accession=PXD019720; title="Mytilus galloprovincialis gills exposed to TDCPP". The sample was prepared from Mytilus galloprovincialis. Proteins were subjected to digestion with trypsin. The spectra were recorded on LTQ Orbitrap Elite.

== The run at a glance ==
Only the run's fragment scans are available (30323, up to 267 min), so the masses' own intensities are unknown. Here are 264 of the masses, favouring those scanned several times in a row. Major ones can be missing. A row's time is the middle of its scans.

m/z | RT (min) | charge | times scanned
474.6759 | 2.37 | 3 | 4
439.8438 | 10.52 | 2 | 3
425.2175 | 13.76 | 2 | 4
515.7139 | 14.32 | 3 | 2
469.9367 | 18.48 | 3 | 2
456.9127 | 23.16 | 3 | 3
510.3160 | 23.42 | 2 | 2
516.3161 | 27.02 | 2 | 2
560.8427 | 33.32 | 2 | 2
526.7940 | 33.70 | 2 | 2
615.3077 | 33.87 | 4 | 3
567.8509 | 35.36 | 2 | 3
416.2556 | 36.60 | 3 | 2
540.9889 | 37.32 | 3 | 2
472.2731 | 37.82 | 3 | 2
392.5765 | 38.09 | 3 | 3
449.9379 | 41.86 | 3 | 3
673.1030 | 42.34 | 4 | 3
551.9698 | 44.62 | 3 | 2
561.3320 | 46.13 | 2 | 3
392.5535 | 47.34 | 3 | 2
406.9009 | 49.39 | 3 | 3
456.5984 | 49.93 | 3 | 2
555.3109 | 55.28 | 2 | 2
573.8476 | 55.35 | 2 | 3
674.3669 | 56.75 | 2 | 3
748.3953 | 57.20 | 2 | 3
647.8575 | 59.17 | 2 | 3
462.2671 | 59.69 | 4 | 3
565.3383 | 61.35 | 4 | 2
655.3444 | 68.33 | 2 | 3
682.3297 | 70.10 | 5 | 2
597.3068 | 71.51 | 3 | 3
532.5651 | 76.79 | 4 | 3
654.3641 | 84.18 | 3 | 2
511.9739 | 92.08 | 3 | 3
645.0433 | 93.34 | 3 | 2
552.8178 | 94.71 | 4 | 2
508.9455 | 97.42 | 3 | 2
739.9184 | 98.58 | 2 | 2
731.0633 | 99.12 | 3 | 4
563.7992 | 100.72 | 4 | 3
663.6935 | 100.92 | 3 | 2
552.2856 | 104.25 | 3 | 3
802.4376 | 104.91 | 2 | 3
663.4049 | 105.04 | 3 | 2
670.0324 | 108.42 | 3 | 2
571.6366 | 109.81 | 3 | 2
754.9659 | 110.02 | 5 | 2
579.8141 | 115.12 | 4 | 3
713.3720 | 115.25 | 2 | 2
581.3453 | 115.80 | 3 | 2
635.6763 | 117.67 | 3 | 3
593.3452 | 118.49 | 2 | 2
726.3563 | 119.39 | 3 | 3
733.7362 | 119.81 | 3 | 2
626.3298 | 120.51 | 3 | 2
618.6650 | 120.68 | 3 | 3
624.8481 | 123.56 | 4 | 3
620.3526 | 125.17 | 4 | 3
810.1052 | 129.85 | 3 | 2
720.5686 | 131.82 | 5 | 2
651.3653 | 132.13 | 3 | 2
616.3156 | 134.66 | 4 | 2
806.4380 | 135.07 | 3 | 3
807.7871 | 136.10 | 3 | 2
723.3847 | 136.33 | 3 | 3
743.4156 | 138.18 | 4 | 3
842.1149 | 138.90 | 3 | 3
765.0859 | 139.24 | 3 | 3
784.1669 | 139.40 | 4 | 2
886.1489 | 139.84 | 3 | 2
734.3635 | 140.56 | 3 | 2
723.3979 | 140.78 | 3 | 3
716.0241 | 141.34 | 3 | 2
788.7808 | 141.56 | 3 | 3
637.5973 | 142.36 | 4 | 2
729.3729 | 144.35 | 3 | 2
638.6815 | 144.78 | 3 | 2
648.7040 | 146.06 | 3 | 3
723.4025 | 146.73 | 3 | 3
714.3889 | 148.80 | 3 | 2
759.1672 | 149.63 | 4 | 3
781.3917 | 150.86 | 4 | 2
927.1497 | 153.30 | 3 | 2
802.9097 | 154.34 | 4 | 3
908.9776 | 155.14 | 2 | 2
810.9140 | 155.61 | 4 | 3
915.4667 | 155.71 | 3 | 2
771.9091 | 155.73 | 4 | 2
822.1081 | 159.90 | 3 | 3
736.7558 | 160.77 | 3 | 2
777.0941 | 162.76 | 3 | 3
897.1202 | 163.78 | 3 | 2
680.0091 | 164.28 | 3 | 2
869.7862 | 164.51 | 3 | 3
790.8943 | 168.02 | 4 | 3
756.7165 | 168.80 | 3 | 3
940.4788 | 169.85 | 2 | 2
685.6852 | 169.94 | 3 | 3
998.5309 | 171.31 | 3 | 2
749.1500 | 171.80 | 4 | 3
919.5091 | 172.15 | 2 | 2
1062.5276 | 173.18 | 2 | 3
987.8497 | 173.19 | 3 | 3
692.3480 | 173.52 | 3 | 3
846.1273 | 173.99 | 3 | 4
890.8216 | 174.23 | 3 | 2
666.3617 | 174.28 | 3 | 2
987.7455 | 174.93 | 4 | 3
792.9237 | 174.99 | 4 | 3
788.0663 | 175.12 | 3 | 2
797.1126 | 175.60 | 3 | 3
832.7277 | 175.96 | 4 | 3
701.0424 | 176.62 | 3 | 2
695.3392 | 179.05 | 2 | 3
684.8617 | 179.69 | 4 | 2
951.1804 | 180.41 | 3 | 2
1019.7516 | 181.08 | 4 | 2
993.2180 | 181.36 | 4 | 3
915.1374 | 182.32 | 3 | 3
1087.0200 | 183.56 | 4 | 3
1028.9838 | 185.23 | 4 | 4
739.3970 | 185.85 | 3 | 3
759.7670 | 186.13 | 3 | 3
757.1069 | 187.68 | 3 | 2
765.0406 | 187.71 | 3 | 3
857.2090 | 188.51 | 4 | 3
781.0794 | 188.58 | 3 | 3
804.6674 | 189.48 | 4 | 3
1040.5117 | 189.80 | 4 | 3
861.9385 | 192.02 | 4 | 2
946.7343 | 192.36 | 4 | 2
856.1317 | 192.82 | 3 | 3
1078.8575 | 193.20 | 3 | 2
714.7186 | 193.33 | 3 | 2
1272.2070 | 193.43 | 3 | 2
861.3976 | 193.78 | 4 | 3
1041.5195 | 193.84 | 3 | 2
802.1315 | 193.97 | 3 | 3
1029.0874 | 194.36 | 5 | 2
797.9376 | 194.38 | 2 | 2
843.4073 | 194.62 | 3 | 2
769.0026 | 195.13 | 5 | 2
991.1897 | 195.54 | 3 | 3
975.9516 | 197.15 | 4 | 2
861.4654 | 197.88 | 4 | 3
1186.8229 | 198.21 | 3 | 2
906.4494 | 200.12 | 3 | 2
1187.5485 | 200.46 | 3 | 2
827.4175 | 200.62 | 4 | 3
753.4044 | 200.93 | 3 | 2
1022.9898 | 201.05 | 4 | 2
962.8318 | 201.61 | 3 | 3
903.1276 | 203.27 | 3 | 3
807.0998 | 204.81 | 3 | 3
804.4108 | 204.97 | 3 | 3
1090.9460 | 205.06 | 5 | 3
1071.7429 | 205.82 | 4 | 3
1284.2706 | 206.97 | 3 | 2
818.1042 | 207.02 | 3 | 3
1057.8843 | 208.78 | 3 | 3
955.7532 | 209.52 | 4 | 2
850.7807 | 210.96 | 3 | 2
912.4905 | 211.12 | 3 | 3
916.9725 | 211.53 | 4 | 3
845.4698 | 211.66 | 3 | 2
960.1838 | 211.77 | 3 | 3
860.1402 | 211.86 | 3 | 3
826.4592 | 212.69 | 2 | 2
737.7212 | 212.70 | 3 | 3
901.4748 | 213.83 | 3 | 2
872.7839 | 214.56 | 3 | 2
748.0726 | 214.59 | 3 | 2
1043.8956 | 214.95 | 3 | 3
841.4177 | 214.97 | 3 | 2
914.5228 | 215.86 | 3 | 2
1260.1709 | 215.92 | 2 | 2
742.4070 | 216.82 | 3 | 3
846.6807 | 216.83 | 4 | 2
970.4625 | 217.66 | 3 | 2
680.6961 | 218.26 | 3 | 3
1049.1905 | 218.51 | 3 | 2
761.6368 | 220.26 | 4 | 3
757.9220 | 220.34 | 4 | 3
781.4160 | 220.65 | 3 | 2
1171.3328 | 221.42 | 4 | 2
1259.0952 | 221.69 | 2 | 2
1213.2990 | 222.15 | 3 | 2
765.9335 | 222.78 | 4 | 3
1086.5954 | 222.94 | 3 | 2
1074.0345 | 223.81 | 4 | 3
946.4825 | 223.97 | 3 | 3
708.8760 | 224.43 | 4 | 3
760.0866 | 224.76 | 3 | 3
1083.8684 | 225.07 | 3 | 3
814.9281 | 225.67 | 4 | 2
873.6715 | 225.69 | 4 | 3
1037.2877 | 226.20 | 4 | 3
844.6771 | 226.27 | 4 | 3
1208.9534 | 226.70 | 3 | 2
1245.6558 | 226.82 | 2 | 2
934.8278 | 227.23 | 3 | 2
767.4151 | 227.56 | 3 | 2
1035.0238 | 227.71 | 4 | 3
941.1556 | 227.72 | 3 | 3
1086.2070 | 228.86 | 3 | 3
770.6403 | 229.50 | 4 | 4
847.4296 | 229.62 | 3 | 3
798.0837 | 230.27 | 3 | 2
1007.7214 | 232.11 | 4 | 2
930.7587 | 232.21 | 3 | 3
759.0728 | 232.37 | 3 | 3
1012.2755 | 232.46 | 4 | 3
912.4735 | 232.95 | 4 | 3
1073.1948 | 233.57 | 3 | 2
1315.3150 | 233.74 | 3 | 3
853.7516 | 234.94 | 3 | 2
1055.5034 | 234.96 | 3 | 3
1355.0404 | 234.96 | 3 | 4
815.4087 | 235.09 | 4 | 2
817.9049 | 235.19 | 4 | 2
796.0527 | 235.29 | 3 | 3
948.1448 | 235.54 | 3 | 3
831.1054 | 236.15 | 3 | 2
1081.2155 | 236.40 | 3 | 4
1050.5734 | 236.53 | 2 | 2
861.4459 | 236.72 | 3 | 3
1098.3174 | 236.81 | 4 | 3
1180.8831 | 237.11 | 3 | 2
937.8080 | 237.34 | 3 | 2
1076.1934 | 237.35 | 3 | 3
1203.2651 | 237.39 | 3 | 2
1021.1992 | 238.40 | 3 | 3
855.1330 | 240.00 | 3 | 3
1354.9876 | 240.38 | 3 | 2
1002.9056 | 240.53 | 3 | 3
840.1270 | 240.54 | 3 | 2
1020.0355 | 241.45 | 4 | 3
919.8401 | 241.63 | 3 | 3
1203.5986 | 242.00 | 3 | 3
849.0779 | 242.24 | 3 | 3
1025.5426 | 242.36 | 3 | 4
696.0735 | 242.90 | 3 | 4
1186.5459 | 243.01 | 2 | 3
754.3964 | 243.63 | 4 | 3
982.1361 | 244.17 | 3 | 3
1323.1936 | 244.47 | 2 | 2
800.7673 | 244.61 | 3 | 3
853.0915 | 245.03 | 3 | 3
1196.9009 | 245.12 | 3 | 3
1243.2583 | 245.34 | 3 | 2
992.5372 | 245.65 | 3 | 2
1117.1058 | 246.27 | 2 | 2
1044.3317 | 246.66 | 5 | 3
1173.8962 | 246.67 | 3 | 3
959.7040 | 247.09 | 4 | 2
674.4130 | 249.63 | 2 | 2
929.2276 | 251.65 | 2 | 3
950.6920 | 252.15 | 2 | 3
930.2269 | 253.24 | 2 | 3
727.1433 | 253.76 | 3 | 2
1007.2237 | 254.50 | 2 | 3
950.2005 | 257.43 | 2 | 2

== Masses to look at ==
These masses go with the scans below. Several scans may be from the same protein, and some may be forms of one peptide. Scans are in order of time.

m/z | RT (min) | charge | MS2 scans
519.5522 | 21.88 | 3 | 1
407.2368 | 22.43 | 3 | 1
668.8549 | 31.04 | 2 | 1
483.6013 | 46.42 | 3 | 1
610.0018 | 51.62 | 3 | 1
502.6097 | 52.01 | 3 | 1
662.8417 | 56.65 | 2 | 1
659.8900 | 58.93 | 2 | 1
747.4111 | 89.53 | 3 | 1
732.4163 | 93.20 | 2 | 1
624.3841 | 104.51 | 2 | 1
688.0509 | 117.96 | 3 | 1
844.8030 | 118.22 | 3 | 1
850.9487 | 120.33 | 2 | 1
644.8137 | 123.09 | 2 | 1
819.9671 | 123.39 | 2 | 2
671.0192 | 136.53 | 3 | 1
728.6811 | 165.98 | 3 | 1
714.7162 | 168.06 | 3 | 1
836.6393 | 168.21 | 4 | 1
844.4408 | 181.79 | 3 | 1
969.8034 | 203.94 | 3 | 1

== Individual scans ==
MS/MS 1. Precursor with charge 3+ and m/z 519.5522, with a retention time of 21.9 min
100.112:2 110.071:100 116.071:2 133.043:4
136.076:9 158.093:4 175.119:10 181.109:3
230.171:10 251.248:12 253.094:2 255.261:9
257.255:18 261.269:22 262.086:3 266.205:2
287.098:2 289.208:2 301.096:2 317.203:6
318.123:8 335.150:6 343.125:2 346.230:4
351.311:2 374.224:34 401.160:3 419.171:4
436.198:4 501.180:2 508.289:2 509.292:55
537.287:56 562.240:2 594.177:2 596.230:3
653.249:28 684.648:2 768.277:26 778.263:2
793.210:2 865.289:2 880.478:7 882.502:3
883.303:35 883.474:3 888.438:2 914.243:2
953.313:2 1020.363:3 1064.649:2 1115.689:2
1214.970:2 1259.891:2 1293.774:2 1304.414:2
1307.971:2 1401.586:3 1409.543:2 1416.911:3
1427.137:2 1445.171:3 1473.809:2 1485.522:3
Candidate: [TMT6plex]-SGYHDDGC[Carbamidomethyl]TC[Carbamidomethyl]R - 0.99
Fragment annotation: 175.119 y1; 335.150 y2; 436.198 y3; 596.230 y4; 653.249 y5; 768.277 y6; 883.303 y7; 1020.363 y8; 317.203 b1; 374.224 b2; 537.287 b3; 158.093 y1-17; 318.123 y2-17; 419.171 y3-17; 865.289 y7-18; 289.208 a1; 346.230 a2; 509.292 a3; 253.094 int HD; 262.086 int C[Carbamidomethyl]T; 110.071 imm H; 133.043 imm C(cam); 136.076 imm Y; 230.171 cleaved tag

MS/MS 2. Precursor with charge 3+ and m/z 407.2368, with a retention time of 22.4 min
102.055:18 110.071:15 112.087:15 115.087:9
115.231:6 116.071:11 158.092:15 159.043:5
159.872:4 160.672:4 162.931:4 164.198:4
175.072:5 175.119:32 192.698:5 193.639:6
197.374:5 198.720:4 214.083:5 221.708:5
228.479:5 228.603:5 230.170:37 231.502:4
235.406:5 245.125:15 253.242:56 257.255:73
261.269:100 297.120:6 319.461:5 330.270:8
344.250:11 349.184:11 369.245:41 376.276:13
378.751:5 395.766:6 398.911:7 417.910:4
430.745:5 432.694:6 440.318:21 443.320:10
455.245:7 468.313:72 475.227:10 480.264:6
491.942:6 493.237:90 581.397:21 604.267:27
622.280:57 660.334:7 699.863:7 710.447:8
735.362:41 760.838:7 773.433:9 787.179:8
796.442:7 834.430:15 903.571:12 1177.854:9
Candidate: [TMT6plex]-RVIESGSSR - 0.99
Fragment annotation: 175.119 y1; 349.184 y3; 493.237 y5; 622.280 y6; 735.362 y7; 834.430 y8; 193.639 b1^2; 158.092 y1-17; 245.125 y2-17; 475.227 y5-18; 604.267 y6-18; 468.313 b2-17; 581.397 b3-17; 710.447 b4-17; 102.055 imm E; 112.087 imm R-17; 230.170 cleaved tag

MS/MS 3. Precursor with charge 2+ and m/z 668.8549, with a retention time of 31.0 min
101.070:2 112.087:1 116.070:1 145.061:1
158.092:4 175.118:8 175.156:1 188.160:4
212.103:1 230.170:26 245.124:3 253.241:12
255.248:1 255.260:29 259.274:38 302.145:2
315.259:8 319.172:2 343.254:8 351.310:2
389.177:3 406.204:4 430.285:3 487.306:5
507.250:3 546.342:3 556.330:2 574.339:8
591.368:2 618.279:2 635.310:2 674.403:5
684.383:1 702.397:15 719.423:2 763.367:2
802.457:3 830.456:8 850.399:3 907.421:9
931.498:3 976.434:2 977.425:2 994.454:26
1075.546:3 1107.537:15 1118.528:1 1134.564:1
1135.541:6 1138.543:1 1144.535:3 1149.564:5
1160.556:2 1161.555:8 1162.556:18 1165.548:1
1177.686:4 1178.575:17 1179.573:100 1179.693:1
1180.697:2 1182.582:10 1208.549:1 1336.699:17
Candidate: [TMT6plex]-LSGSQQTSGSR - 0.99
Fragment annotation: 175.118 y1; 319.172 y3; 406.204 y4; 507.250 y5; 635.310 y6; 763.367 y7; 850.399 y8; 907.421 y9; 994.454 y10; 343.254 b1; 430.285 b2; 487.306 b3; 574.339 b4; 702.397 b5; 830.456 b6; 931.498 b7; 1075.546 b9; 158.092 y1-17; 245.124 y2-17; 302.145 y3-17; 389.177 y4-17; 618.279 y6-17; 976.434 y10-18; 977.425 y10-17; 556.330 b4-18; 684.383 b5-18; 315.259 a1; 546.342 a4; 674.403 a5; 802.457 a6; 1336.699 prec; 101.070 imm Q; 112.087 imm R-17; 230.170 cleaved tag

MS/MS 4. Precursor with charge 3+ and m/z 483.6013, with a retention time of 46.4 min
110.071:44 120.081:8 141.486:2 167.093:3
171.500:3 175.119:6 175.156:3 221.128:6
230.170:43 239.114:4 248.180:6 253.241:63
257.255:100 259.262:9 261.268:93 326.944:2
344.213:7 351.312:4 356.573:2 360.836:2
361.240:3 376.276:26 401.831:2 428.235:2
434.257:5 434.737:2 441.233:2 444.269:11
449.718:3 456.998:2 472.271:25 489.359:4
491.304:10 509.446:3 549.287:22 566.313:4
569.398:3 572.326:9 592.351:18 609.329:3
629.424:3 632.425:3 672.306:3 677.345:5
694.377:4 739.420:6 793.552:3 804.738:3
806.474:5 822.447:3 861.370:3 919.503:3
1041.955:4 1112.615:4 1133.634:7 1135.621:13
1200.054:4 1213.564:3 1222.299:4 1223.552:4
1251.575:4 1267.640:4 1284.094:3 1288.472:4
Candidate: [TMT6plex]-NQHTFTDK[TMT6plex] - 0.99
Fragment annotation: 376.276 y1; 491.304 y2; 592.351 y3; 739.420 y4; 344.213 b1; 472.271 b2; 609.329 b3; 110.071 imm H; 120.081 imm F; 230.170 cleaved tag

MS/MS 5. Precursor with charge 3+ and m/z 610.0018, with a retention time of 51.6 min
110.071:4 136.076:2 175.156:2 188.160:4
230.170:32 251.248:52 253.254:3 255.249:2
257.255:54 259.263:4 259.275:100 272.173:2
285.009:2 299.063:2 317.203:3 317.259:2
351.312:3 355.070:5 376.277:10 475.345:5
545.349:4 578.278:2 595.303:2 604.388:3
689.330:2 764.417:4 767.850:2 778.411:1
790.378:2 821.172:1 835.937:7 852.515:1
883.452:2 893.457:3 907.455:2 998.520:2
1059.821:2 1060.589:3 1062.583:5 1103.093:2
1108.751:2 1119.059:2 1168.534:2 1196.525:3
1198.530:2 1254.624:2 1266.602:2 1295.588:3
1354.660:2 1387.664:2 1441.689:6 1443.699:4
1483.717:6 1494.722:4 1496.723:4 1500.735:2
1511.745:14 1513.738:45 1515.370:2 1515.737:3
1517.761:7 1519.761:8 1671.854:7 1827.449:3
Candidate: [TMT6plex]-STC[Carbamidomethyl]K[TMT6plex]EC[Carbamidomethyl]EVK[TMT6plex] - 0.90
Fragment annotation: 376.277 y1; 475.345 y2; 604.388 y3; 764.417 y4; 893.457 y5; 317.203 b1; 578.278 b3; 230.170 cleaved tag

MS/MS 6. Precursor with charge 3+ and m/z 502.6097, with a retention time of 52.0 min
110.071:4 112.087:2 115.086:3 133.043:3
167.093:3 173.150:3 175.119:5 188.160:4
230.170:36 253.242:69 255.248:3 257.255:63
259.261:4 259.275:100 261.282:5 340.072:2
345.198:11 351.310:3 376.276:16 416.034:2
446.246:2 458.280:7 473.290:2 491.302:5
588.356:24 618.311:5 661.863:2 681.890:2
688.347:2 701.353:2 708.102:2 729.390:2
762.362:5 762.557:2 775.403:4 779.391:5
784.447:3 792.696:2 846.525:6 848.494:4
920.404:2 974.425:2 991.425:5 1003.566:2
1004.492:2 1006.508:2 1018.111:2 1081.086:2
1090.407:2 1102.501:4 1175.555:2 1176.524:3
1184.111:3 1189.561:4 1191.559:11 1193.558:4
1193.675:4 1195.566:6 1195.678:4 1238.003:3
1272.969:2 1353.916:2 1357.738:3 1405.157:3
Candidate: [TMT6plex]-DIC[Carbamidomethyl]SGRPDK[TMT6plex] - 0.95
Fragment annotation: 376.276 y1; 491.302 y2; 588.356 y3; 345.198 b1; 458.280 b2; 618.311 b3; 762.362 b5; 473.290 y2-18; 784.447 y5-17; 112.087 imm R-17; 133.043 imm C(cam); 230.170 cleaved tag

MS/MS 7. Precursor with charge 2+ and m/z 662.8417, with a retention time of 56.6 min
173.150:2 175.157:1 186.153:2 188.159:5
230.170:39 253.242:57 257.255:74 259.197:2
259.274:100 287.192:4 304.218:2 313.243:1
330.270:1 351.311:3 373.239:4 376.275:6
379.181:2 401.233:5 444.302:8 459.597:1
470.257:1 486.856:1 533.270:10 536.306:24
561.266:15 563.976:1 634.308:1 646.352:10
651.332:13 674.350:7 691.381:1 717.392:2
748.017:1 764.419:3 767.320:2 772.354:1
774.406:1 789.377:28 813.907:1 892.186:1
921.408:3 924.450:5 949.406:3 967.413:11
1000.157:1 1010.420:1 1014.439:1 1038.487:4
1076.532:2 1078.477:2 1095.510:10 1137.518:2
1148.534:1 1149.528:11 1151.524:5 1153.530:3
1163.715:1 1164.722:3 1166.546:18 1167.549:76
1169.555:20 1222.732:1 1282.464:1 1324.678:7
Candidate: [TMT6plex]-GNC[Carbamidomethyl]IDC[Carbamidomethyl]K[TMT6plex] - 0.99
Fragment annotation: 376.275 y1; 536.306 y2; 651.332 y3; 764.419 y4; 924.450 y5; 1038.487 y6; 287.192 b1; 401.233 b2; 561.266 b3; 674.350 b4; 789.377 b5; 949.406 b6; 634.308 y3-17; 772.354 b5-17; 259.197 a1; 373.239 a2; 533.270 a3; 646.352 a4; 921.408 a6; 1324.678 prec; 230.170 cleaved tag

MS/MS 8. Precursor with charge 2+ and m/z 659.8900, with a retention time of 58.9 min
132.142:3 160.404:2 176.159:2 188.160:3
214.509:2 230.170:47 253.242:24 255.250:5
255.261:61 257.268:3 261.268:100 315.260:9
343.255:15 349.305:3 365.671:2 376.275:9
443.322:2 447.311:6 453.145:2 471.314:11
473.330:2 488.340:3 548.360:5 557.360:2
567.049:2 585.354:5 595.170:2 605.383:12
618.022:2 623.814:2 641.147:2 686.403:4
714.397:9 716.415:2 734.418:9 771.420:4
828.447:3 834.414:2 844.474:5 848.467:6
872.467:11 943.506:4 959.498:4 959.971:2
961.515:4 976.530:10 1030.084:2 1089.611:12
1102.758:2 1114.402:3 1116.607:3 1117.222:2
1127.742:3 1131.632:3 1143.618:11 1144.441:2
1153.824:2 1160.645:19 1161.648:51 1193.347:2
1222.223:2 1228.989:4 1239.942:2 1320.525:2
Candidate: [TMT6plex]-LQNEGTAK[TMT6plex] - 0.99
Fragment annotation: 376.275 y1; 447.311 y2; 548.360 y3; 605.383 y4; 734.418 y5; 848.467 y6; 976.530 y7; 343.255 b1; 471.314 b2; 585.354 b3; 714.397 b4; 771.420 b5; 872.467 b6; 943.506 b7; 716.415 y5-18; 959.498 y7-17; 315.260 a1; 443.322 a2; 557.360 a3; 686.403 a4; 844.474 a6; 230.170 cleaved tag

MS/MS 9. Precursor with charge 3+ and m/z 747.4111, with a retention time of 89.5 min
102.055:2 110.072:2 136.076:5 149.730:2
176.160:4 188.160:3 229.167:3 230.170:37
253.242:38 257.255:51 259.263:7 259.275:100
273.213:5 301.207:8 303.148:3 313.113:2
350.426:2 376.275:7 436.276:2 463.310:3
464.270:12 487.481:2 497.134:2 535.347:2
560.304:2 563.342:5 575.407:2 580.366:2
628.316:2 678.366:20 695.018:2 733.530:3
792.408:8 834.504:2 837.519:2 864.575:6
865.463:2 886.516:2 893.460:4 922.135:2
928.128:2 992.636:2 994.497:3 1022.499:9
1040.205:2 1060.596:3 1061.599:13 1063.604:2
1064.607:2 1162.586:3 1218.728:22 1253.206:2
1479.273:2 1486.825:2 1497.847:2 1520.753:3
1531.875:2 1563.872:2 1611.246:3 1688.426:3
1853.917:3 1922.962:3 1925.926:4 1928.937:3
Candidate: [TMT6plex]-AYVDNTEPEQMK[TMT6plex]K[TMT6plex] - 0.99
Fragment annotation: 376.275 y1; 733.530 y2; 864.575 y3; 992.636 y4; 1218.728 y6; 301.207 b1; 464.270 b2; 563.342 b3; 678.366 b4; 792.408 b5; 893.460 b6; 1022.499 b7; 273.213 a1; 436.276 a2; 535.347 a3; 865.463 a6; 994.497 a7; 102.055 imm E; 136.076 imm Y; 230.170 cleaved tag

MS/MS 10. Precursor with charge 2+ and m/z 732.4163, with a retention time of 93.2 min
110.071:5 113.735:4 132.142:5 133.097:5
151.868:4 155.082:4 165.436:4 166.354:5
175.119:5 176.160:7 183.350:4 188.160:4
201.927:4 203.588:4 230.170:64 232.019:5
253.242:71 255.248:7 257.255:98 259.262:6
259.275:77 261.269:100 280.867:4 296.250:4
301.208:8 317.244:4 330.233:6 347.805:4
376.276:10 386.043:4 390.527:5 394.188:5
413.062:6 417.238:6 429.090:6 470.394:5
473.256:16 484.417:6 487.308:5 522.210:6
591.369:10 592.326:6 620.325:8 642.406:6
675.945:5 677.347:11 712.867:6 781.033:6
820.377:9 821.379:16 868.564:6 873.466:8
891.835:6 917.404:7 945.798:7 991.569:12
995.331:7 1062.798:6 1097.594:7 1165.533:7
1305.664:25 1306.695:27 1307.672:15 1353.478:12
Candidate: [TMT6plex]-QDFGPVTNK[TMT6plex] - 0.90
Fragment annotation: 376.276 y1; 591.369 y3; 991.569 y7; 473.256 b2; 620.325 b3; 677.347 b4; 873.466 b6; 330.233 a1; 592.326 a3; 230.170 cleaved tag

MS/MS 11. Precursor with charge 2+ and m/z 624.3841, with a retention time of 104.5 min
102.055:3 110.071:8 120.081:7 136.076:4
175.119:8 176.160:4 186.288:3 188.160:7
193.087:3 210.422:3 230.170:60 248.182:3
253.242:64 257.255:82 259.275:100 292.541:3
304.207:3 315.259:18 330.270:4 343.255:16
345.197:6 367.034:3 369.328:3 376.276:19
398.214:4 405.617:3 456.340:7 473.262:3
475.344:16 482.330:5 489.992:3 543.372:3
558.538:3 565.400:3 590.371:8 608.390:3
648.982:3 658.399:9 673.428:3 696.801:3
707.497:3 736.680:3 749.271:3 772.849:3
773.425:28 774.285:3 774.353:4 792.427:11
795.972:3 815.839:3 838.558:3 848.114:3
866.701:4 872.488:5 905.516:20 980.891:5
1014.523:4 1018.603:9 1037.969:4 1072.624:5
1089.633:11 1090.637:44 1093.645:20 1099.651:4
Candidate: [TMT6plex]-LISDDVK[TMT6plex] - 0.99
Fragment annotation: 376.276 y1; 475.344 y2; 590.371 y3; 792.427 y5; 905.516 y6; 343.255 b1; 456.340 b2; 543.372 b3; 658.399 b4; 773.425 b5; 872.488 b6; 315.259 a1; 230.170 cleaved tag

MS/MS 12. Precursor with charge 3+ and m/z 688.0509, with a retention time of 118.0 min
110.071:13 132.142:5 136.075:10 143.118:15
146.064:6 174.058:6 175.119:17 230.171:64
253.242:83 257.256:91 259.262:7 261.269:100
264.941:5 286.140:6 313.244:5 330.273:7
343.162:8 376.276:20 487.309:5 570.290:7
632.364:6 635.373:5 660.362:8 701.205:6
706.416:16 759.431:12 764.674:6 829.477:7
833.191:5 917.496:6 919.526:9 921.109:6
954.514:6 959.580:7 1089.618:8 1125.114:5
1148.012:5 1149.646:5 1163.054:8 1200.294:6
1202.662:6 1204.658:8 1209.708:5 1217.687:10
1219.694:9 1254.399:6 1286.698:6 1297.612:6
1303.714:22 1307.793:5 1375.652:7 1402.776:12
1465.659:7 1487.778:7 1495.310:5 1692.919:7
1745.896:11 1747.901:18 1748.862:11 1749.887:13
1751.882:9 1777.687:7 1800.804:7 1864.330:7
Candidate: [Acetyl]-MEK[TMT6plex]VTENLEQK[TMT6plex]GR - 0.90
Fragment annotation: 175.119 y1; 959.580 y6; 1202.662 y8; 1303.714 y9; 1402.776 y10; 174.058 b1; 660.362 b3; 759.431 b4; 829.477 y5-17; 1286.698 y9-17; 146.064 a1; 632.364 a3; 230.171 cleaved tag

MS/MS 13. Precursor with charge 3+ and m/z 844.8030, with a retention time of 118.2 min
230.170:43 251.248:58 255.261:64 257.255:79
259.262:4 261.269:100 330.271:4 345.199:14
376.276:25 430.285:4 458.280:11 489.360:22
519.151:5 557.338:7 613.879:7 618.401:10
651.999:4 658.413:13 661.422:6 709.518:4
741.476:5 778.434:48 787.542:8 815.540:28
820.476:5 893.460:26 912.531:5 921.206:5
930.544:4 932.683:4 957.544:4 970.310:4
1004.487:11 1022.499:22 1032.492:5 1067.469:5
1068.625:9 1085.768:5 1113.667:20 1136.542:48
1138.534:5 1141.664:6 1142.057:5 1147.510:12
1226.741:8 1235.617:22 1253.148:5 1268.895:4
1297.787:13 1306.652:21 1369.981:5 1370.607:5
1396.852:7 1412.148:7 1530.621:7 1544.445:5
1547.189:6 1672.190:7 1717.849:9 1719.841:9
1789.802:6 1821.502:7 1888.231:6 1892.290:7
Candidate: [TMT6plex]-DLK[TMT6plex]PSNIAVNEDC[Carbamidomethyl]ELK[TMT6plex] - 0.99
Fragment annotation: 376.276 y1; 489.360 y2; 618.401 y3; 778.434 y4; 893.460 y5; 1022.499 y6; 1136.542 y7; 1235.617 y8; 1306.652 y9; 1717.849 y13; 345.199 b1; 458.280 b2; 815.540 b3; 1113.667 b6; 557.338 b6^2; 1226.741 b7; 613.879 b7^2; 1297.787 b8; 1396.852 b9; 820.476 b11^2; 1004.487 y6-18; 430.285 a2; 787.542 a3; 519.151 int NEDC[Carbamidomethyl]; 230.170 cleaved tag

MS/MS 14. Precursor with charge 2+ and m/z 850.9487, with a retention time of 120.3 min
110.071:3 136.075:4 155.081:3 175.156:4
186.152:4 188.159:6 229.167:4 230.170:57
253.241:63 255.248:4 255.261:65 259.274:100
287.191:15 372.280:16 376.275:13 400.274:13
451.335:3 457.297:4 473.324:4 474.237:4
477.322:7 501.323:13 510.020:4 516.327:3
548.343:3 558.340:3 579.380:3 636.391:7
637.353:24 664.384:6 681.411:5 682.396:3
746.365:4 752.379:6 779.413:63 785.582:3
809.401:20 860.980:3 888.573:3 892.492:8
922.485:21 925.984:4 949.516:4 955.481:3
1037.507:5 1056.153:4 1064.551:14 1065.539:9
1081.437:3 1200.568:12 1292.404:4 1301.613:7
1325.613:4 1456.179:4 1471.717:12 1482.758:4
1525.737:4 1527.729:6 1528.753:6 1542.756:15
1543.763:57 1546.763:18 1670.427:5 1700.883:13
Candidate: [TMT6plex]-GLTYDLGDC[Carbamidomethyl]TK[TMT6plex] - 0.99
Fragment annotation: 376.275 y1; 477.322 y2; 637.353 y3; 752.379 y4; 809.401 y5; 922.485 y6; 1037.507 y7; 1200.568 y8; 1301.613 y9; 287.191 b1; 400.274 b2; 501.323 b3; 664.384 b4; 779.413 b5; 892.492 b6; 949.516 b7; 1064.551 b8; 1325.613 b10; 372.280 a2; 473.324 a3; 636.391 a4; 1700.883 prec; 136.075 imm Y; 230.170 cleaved tag

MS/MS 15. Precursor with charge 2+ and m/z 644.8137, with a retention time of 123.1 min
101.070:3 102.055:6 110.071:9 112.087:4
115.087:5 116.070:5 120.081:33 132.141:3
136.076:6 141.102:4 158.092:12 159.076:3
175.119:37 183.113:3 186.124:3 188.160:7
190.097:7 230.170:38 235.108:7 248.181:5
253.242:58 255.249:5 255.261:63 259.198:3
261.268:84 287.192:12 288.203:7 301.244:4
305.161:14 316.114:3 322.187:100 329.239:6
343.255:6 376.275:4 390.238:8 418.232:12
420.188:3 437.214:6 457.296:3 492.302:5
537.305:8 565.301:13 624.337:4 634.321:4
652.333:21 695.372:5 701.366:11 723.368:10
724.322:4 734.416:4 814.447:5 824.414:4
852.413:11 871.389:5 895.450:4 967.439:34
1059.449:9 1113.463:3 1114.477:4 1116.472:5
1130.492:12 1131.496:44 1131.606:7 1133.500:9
Candidate: [TMT6plex]-GMFSAEDFR - 0.99
Fragment annotation: 175.119 y1; 322.187 y2; 437.214 y3; 724.322 y6; 871.389 y7; 287.192 b1; 418.232 b2; 565.301 b3; 652.333 b4; 723.368 b5; 852.413 b6; 967.439 b7; 158.092 y1-17; 305.161 y2-17; 420.188 y3-17; 634.321 b4-18; 259.198 a1; 390.238 a2; 537.305 a3; 624.337 a4; 695.372 a5; 824.414 a6; 159.076 int SA; 235.108 int FS; 316.114 int AED; 102.055 imm E; 112.087 imm R-17; 120.081 imm F; 230.170 cleaved tag

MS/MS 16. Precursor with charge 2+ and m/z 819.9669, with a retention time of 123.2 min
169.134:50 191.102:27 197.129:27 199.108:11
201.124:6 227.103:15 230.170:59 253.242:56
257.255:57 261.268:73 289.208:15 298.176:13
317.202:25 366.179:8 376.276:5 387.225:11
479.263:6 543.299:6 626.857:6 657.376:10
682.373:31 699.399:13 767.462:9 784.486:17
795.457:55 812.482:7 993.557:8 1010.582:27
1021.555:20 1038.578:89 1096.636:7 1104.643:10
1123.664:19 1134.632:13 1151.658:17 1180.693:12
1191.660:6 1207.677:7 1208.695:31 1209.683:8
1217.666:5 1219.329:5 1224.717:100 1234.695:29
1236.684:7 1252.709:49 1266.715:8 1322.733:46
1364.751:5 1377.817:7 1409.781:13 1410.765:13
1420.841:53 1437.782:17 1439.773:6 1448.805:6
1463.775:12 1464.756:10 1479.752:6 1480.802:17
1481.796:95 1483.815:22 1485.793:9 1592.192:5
Candidate: [TMT6plex]-SPERLPEITPVTA - 0.99
Fragment annotation: 191.102 y2; 387.225 y4; 1096.636 y10; 1322.733 y12; 317.202 b1; 543.299 b3; 699.399 b4; 812.482 b5; 1038.578 b7; 1151.658 b8; 1252.709 b9; 626.857 b9^2; 1207.677 y11-18; 682.373 b4-17; 795.457 b5-17; 1021.555 b7-17; 1134.632 b8-17; 1234.695 b9-18; 289.208 a1; 784.486 a5; 1010.582 a7; 1123.664 a8; 1224.717 a9; 298.176 int TPV; 230.170 cleaved tag

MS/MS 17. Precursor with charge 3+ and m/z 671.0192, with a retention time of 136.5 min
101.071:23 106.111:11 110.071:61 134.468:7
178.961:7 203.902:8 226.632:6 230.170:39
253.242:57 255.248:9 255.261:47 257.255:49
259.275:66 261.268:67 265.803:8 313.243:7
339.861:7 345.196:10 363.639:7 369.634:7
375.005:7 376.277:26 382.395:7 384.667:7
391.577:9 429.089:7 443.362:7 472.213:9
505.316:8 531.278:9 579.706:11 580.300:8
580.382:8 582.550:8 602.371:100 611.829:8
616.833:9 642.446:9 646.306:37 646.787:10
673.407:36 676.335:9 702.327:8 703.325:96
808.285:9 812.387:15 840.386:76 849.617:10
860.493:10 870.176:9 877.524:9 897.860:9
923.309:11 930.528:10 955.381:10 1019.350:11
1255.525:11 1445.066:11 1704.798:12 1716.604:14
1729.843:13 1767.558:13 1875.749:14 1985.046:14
Candidate: [TMT6plex]-DWN[Deamidated]GHQLAWAPEK[TMT6plex] - 0.99
Fragment annotation: 376.277 y1; 505.316 y2; 602.371 y3; 673.407 y4; 930.528 y6; 345.196 b1; 531.278 b2; 646.306 b3; 703.325 b4; 840.386 b5; 812.387 a5; 101.071 imm Q; 110.071 imm H; 230.170 cleaved tag

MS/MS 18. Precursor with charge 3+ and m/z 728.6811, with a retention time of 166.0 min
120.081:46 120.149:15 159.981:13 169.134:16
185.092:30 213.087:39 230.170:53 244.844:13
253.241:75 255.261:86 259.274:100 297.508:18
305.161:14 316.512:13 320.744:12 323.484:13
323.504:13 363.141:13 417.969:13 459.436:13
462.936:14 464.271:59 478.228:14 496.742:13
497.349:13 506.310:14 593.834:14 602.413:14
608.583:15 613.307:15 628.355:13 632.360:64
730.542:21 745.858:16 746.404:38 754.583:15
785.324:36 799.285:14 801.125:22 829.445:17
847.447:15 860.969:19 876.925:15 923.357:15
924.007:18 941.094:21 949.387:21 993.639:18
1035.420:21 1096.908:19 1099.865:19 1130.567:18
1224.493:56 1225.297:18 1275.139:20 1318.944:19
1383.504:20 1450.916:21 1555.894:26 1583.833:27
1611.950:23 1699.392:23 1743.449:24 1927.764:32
Candidate: [TMT6plex]-AYPANTIFEYESSC[Carbamidomethyl]FR - 0.90
Fragment annotation: 785.324 y6; 1224.493 y9; 464.271 b2; 632.360 b4; 746.404 b5; 847.447 b6; 305.161 y2-17; 829.445 b6-18; 120.081 imm F; 230.170 cleaved tag

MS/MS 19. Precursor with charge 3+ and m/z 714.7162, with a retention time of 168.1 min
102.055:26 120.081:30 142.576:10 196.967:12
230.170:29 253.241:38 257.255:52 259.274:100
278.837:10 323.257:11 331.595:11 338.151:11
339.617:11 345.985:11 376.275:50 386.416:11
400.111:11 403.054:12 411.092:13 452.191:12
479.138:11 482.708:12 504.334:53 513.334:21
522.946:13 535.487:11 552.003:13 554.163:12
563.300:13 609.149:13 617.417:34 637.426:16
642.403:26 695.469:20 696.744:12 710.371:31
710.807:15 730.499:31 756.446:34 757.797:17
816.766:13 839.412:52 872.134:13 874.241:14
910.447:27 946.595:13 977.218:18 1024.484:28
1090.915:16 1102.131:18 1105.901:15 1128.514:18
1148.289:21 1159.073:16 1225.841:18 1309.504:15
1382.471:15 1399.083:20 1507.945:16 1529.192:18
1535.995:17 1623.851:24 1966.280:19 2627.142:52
Candidate: [TMT6plex]-EFGFEANC[Carbamidomethyl]EVLLQK[TMT6plex] - 0.99
Fragment annotation: 376.275 y1; 504.334 y2; 617.417 y3; 730.499 y4; 563.300 b3; 710.371 b4; 839.412 b5; 910.447 b6; 1024.484 b7; 102.055 imm E; 120.081 imm F; 230.170 cleaved tag

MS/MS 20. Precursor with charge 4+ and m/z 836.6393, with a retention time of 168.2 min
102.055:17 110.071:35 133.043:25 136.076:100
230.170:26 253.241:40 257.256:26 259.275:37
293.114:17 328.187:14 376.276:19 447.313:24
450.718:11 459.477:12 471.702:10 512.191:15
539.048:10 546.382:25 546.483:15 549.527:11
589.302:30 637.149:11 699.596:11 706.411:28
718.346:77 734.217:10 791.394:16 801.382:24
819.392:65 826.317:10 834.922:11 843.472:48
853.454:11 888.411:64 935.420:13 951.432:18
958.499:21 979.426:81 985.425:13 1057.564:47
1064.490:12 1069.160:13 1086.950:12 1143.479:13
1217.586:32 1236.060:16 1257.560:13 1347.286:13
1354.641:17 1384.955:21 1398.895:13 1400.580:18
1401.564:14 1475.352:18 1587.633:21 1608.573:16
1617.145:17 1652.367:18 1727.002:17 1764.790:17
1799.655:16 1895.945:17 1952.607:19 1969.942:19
Candidate: [TMT6plex]-ETEETC[Carbamidomethyl]YEEVLDYVHC[Carbamidomethyl]VDHC[Carbamidomethyl]VAK[TMT6plex] - 0.99
Fragment annotation: 376.276 y1; 447.313 y2; 546.382 y3; 706.411 y4; 843.472 y5; 958.499 y6; 1057.564 y7; 1217.586 y8; 589.302 b3; 718.346 b4; 819.392 b5; 979.426 b6; 1400.580 b9; 801.382 b5-18; 791.394 a5; 951.432 a6; 293.114 int YE; 328.187 int VLD; 512.191 int HC[Carbamidomethyl]VD; 102.055 imm E; 110.071 imm H; 133.043 imm C(cam); 136.076 imm Y; 230.170 cleaved tag

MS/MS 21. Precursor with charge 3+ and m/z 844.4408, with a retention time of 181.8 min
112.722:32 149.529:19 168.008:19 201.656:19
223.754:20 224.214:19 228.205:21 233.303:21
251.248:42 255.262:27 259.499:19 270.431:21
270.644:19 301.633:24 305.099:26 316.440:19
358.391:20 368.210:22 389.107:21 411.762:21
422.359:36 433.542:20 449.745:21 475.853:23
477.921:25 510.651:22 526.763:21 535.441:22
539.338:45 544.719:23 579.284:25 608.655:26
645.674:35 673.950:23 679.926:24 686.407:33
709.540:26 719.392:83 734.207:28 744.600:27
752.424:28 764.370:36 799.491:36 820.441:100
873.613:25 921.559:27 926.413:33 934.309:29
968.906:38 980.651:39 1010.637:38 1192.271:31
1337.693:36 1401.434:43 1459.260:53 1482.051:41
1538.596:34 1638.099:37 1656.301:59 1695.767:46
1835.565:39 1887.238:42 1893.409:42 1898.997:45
Candidate: [TMT6plex]-FLNDTPEENENSIIFYK[TMT6plex] - 0.85
Fragment annotation: 539.338 y2; 686.407 y3; 799.491 y4; 719.392 b4; 820.441 b5

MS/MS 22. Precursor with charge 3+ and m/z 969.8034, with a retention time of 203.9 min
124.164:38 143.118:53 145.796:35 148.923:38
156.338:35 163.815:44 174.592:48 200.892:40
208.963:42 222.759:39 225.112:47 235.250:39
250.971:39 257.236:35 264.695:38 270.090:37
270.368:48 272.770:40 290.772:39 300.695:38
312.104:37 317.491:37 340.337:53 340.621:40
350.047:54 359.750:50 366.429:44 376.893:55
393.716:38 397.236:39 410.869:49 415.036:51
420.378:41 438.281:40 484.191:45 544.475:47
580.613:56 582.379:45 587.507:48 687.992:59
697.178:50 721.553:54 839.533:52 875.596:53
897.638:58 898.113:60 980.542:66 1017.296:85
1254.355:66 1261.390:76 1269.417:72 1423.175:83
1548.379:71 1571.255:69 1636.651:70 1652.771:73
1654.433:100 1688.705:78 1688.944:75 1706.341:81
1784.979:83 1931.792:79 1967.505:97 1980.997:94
Candidate: no confident match

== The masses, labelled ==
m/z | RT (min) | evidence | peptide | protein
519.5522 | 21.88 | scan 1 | [TMT6plex]-SGYHDDGC[Carbamidomethyl]TC[Carbamidomethyl]R | Uncharacterized protein (A0A8B6DSF9)
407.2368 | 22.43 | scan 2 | [TMT6plex]-RVIESGSSR | Uncharacterized protein (A0A8B6E647)
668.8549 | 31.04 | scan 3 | [TMT6plex]-LSGSQQTSGSR | Uncharacterized protein (A0A8B6E647)
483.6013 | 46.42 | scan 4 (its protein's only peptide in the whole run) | [TMT6plex]-NQHTFTDK[TMT6plex] | DOMON domain-containing protein (A0A8B6GSN1) (rests on one peptide)
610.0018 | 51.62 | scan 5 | [TMT6plex]-STC[Carbamidomethyl]K[TMT6plex]EC[Carbamidomethyl]EVK[TMT6plex] | Uncharacterized protein (A0A8B6E647)
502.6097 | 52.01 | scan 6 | [TMT6plex]-DIC[Carbamidomethyl]SGRPDK[TMT6plex] | Uncharacterized protein (A0A8B6E647)
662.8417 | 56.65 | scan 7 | [TMT6plex]-GNC[Carbamidomethyl]IDC[Carbamidomethyl]K[TMT6plex] | Uncharacterized protein (A0A8B6E647)
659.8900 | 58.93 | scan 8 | [TMT6plex]-LQNEGTAK[TMT6plex] | Uncharacterized protein (A0A8B6DSF9)
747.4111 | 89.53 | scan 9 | [TMT6plex]-AYVDNTEPEQMK[TMT6plex]K[TMT6plex] | glutamate--tRNA ligase (A0A8B6CIW3)
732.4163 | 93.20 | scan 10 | [TMT6plex]-QDFGPVTNK[TMT6plex] | Fibrillin 1 (A0A8B6FAX5)
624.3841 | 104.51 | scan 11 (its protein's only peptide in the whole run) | [TMT6plex]-LISDDVK[TMT6plex] | Vacuolar protein sorting-associated protein 29 (A0A8B6H0D6) (rests on one peptide)
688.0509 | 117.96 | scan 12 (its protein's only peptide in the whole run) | [Acetyl]-MEK[TMT6plex]VTENLEQK[TMT6plex]GR | Importin subunit alpha (A0A8B6E1F6) (rests on one peptide)
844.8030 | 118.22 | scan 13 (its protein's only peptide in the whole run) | [TMT6plex]-DLK[TMT6plex]PSNIAVNEDC[Carbamidomethyl]ELK[TMT6plex] | mitogen-activated protein kinase (V9P9M1) (rests on one peptide)
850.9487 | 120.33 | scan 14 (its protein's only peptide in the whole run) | [TMT6plex]-GLTYDLGDC[Carbamidomethyl]TK[TMT6plex] | Uncharacterized protein (A0A8B6H8R6) (rests on one peptide)
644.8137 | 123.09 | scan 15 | [TMT6plex]-GMFSAEDFR | V-type proton ATPase subunit F (A0A8B6EJ15)
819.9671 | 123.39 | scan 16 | [TMT6plex]-SPERLPEITPVTA | Uncharacterized protein (A0A8B6DQ74)
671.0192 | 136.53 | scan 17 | [TMT6plex]-DWN[Deamidated]GHQLAWAPEK[TMT6plex] | Uncharacterized protein (A0A8B6DQ74)
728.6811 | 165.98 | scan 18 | [TMT6plex]-AYPANTIFEYESSC[Carbamidomethyl]FR | Uncharacterized protein (A0A8B6E647)
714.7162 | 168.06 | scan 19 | [TMT6plex]-EFGFEANC[Carbamidomethyl]EVLLQK[TMT6plex] | Fibrillin 1 (A0A8B6FAX5)
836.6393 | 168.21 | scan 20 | [TMT6plex]-ETEETC[Carbamidomethyl]YEEVLDYVHC[Carbamidomethyl]VDHC[Carbamidomethyl]VAK[TMT6plex] | Cytochrome b-c1 complex subunit 6 (A0A8B6F2U6)
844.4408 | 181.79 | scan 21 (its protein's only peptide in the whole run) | [TMT6plex]-FLNDTPEENENSIIFYK[TMT6plex] | Dynein heavy chain, axonemal (A0A8B6E557) (rests on one peptide)
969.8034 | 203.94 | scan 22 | no label | -

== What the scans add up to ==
- Scans 1 and 8: 2 peptides of Uncharacterized protein (MGAL_10B086648, A0A8B6DSF9). These scans cover residues 19-26 and 137-147 of its 284 residues.
- Scans 2, 3, 5, 6, 7 and 18: 6 peptides of Uncharacterized protein (MGAL_10B054671, A0A8B6E647). These scans cover residues 626-632, 1402-1410, 1897-1907, 1925-1933, 2077-2092 and 2112-2120 of its 2322 residues.
- Scans 10 and 19: 2 peptides of Fibrillin 1 (MGAL_10B019865, A0A8B6FAX5). These scans cover residues 53-61 and 91-104 of its 663 residues.
- Scans 16 and 17: 2 peptides of Uncharacterized protein (MGAL_10B021315, A0A8B6DQ74). These scans cover residues 113-125 and 210-222 of its 222 residues.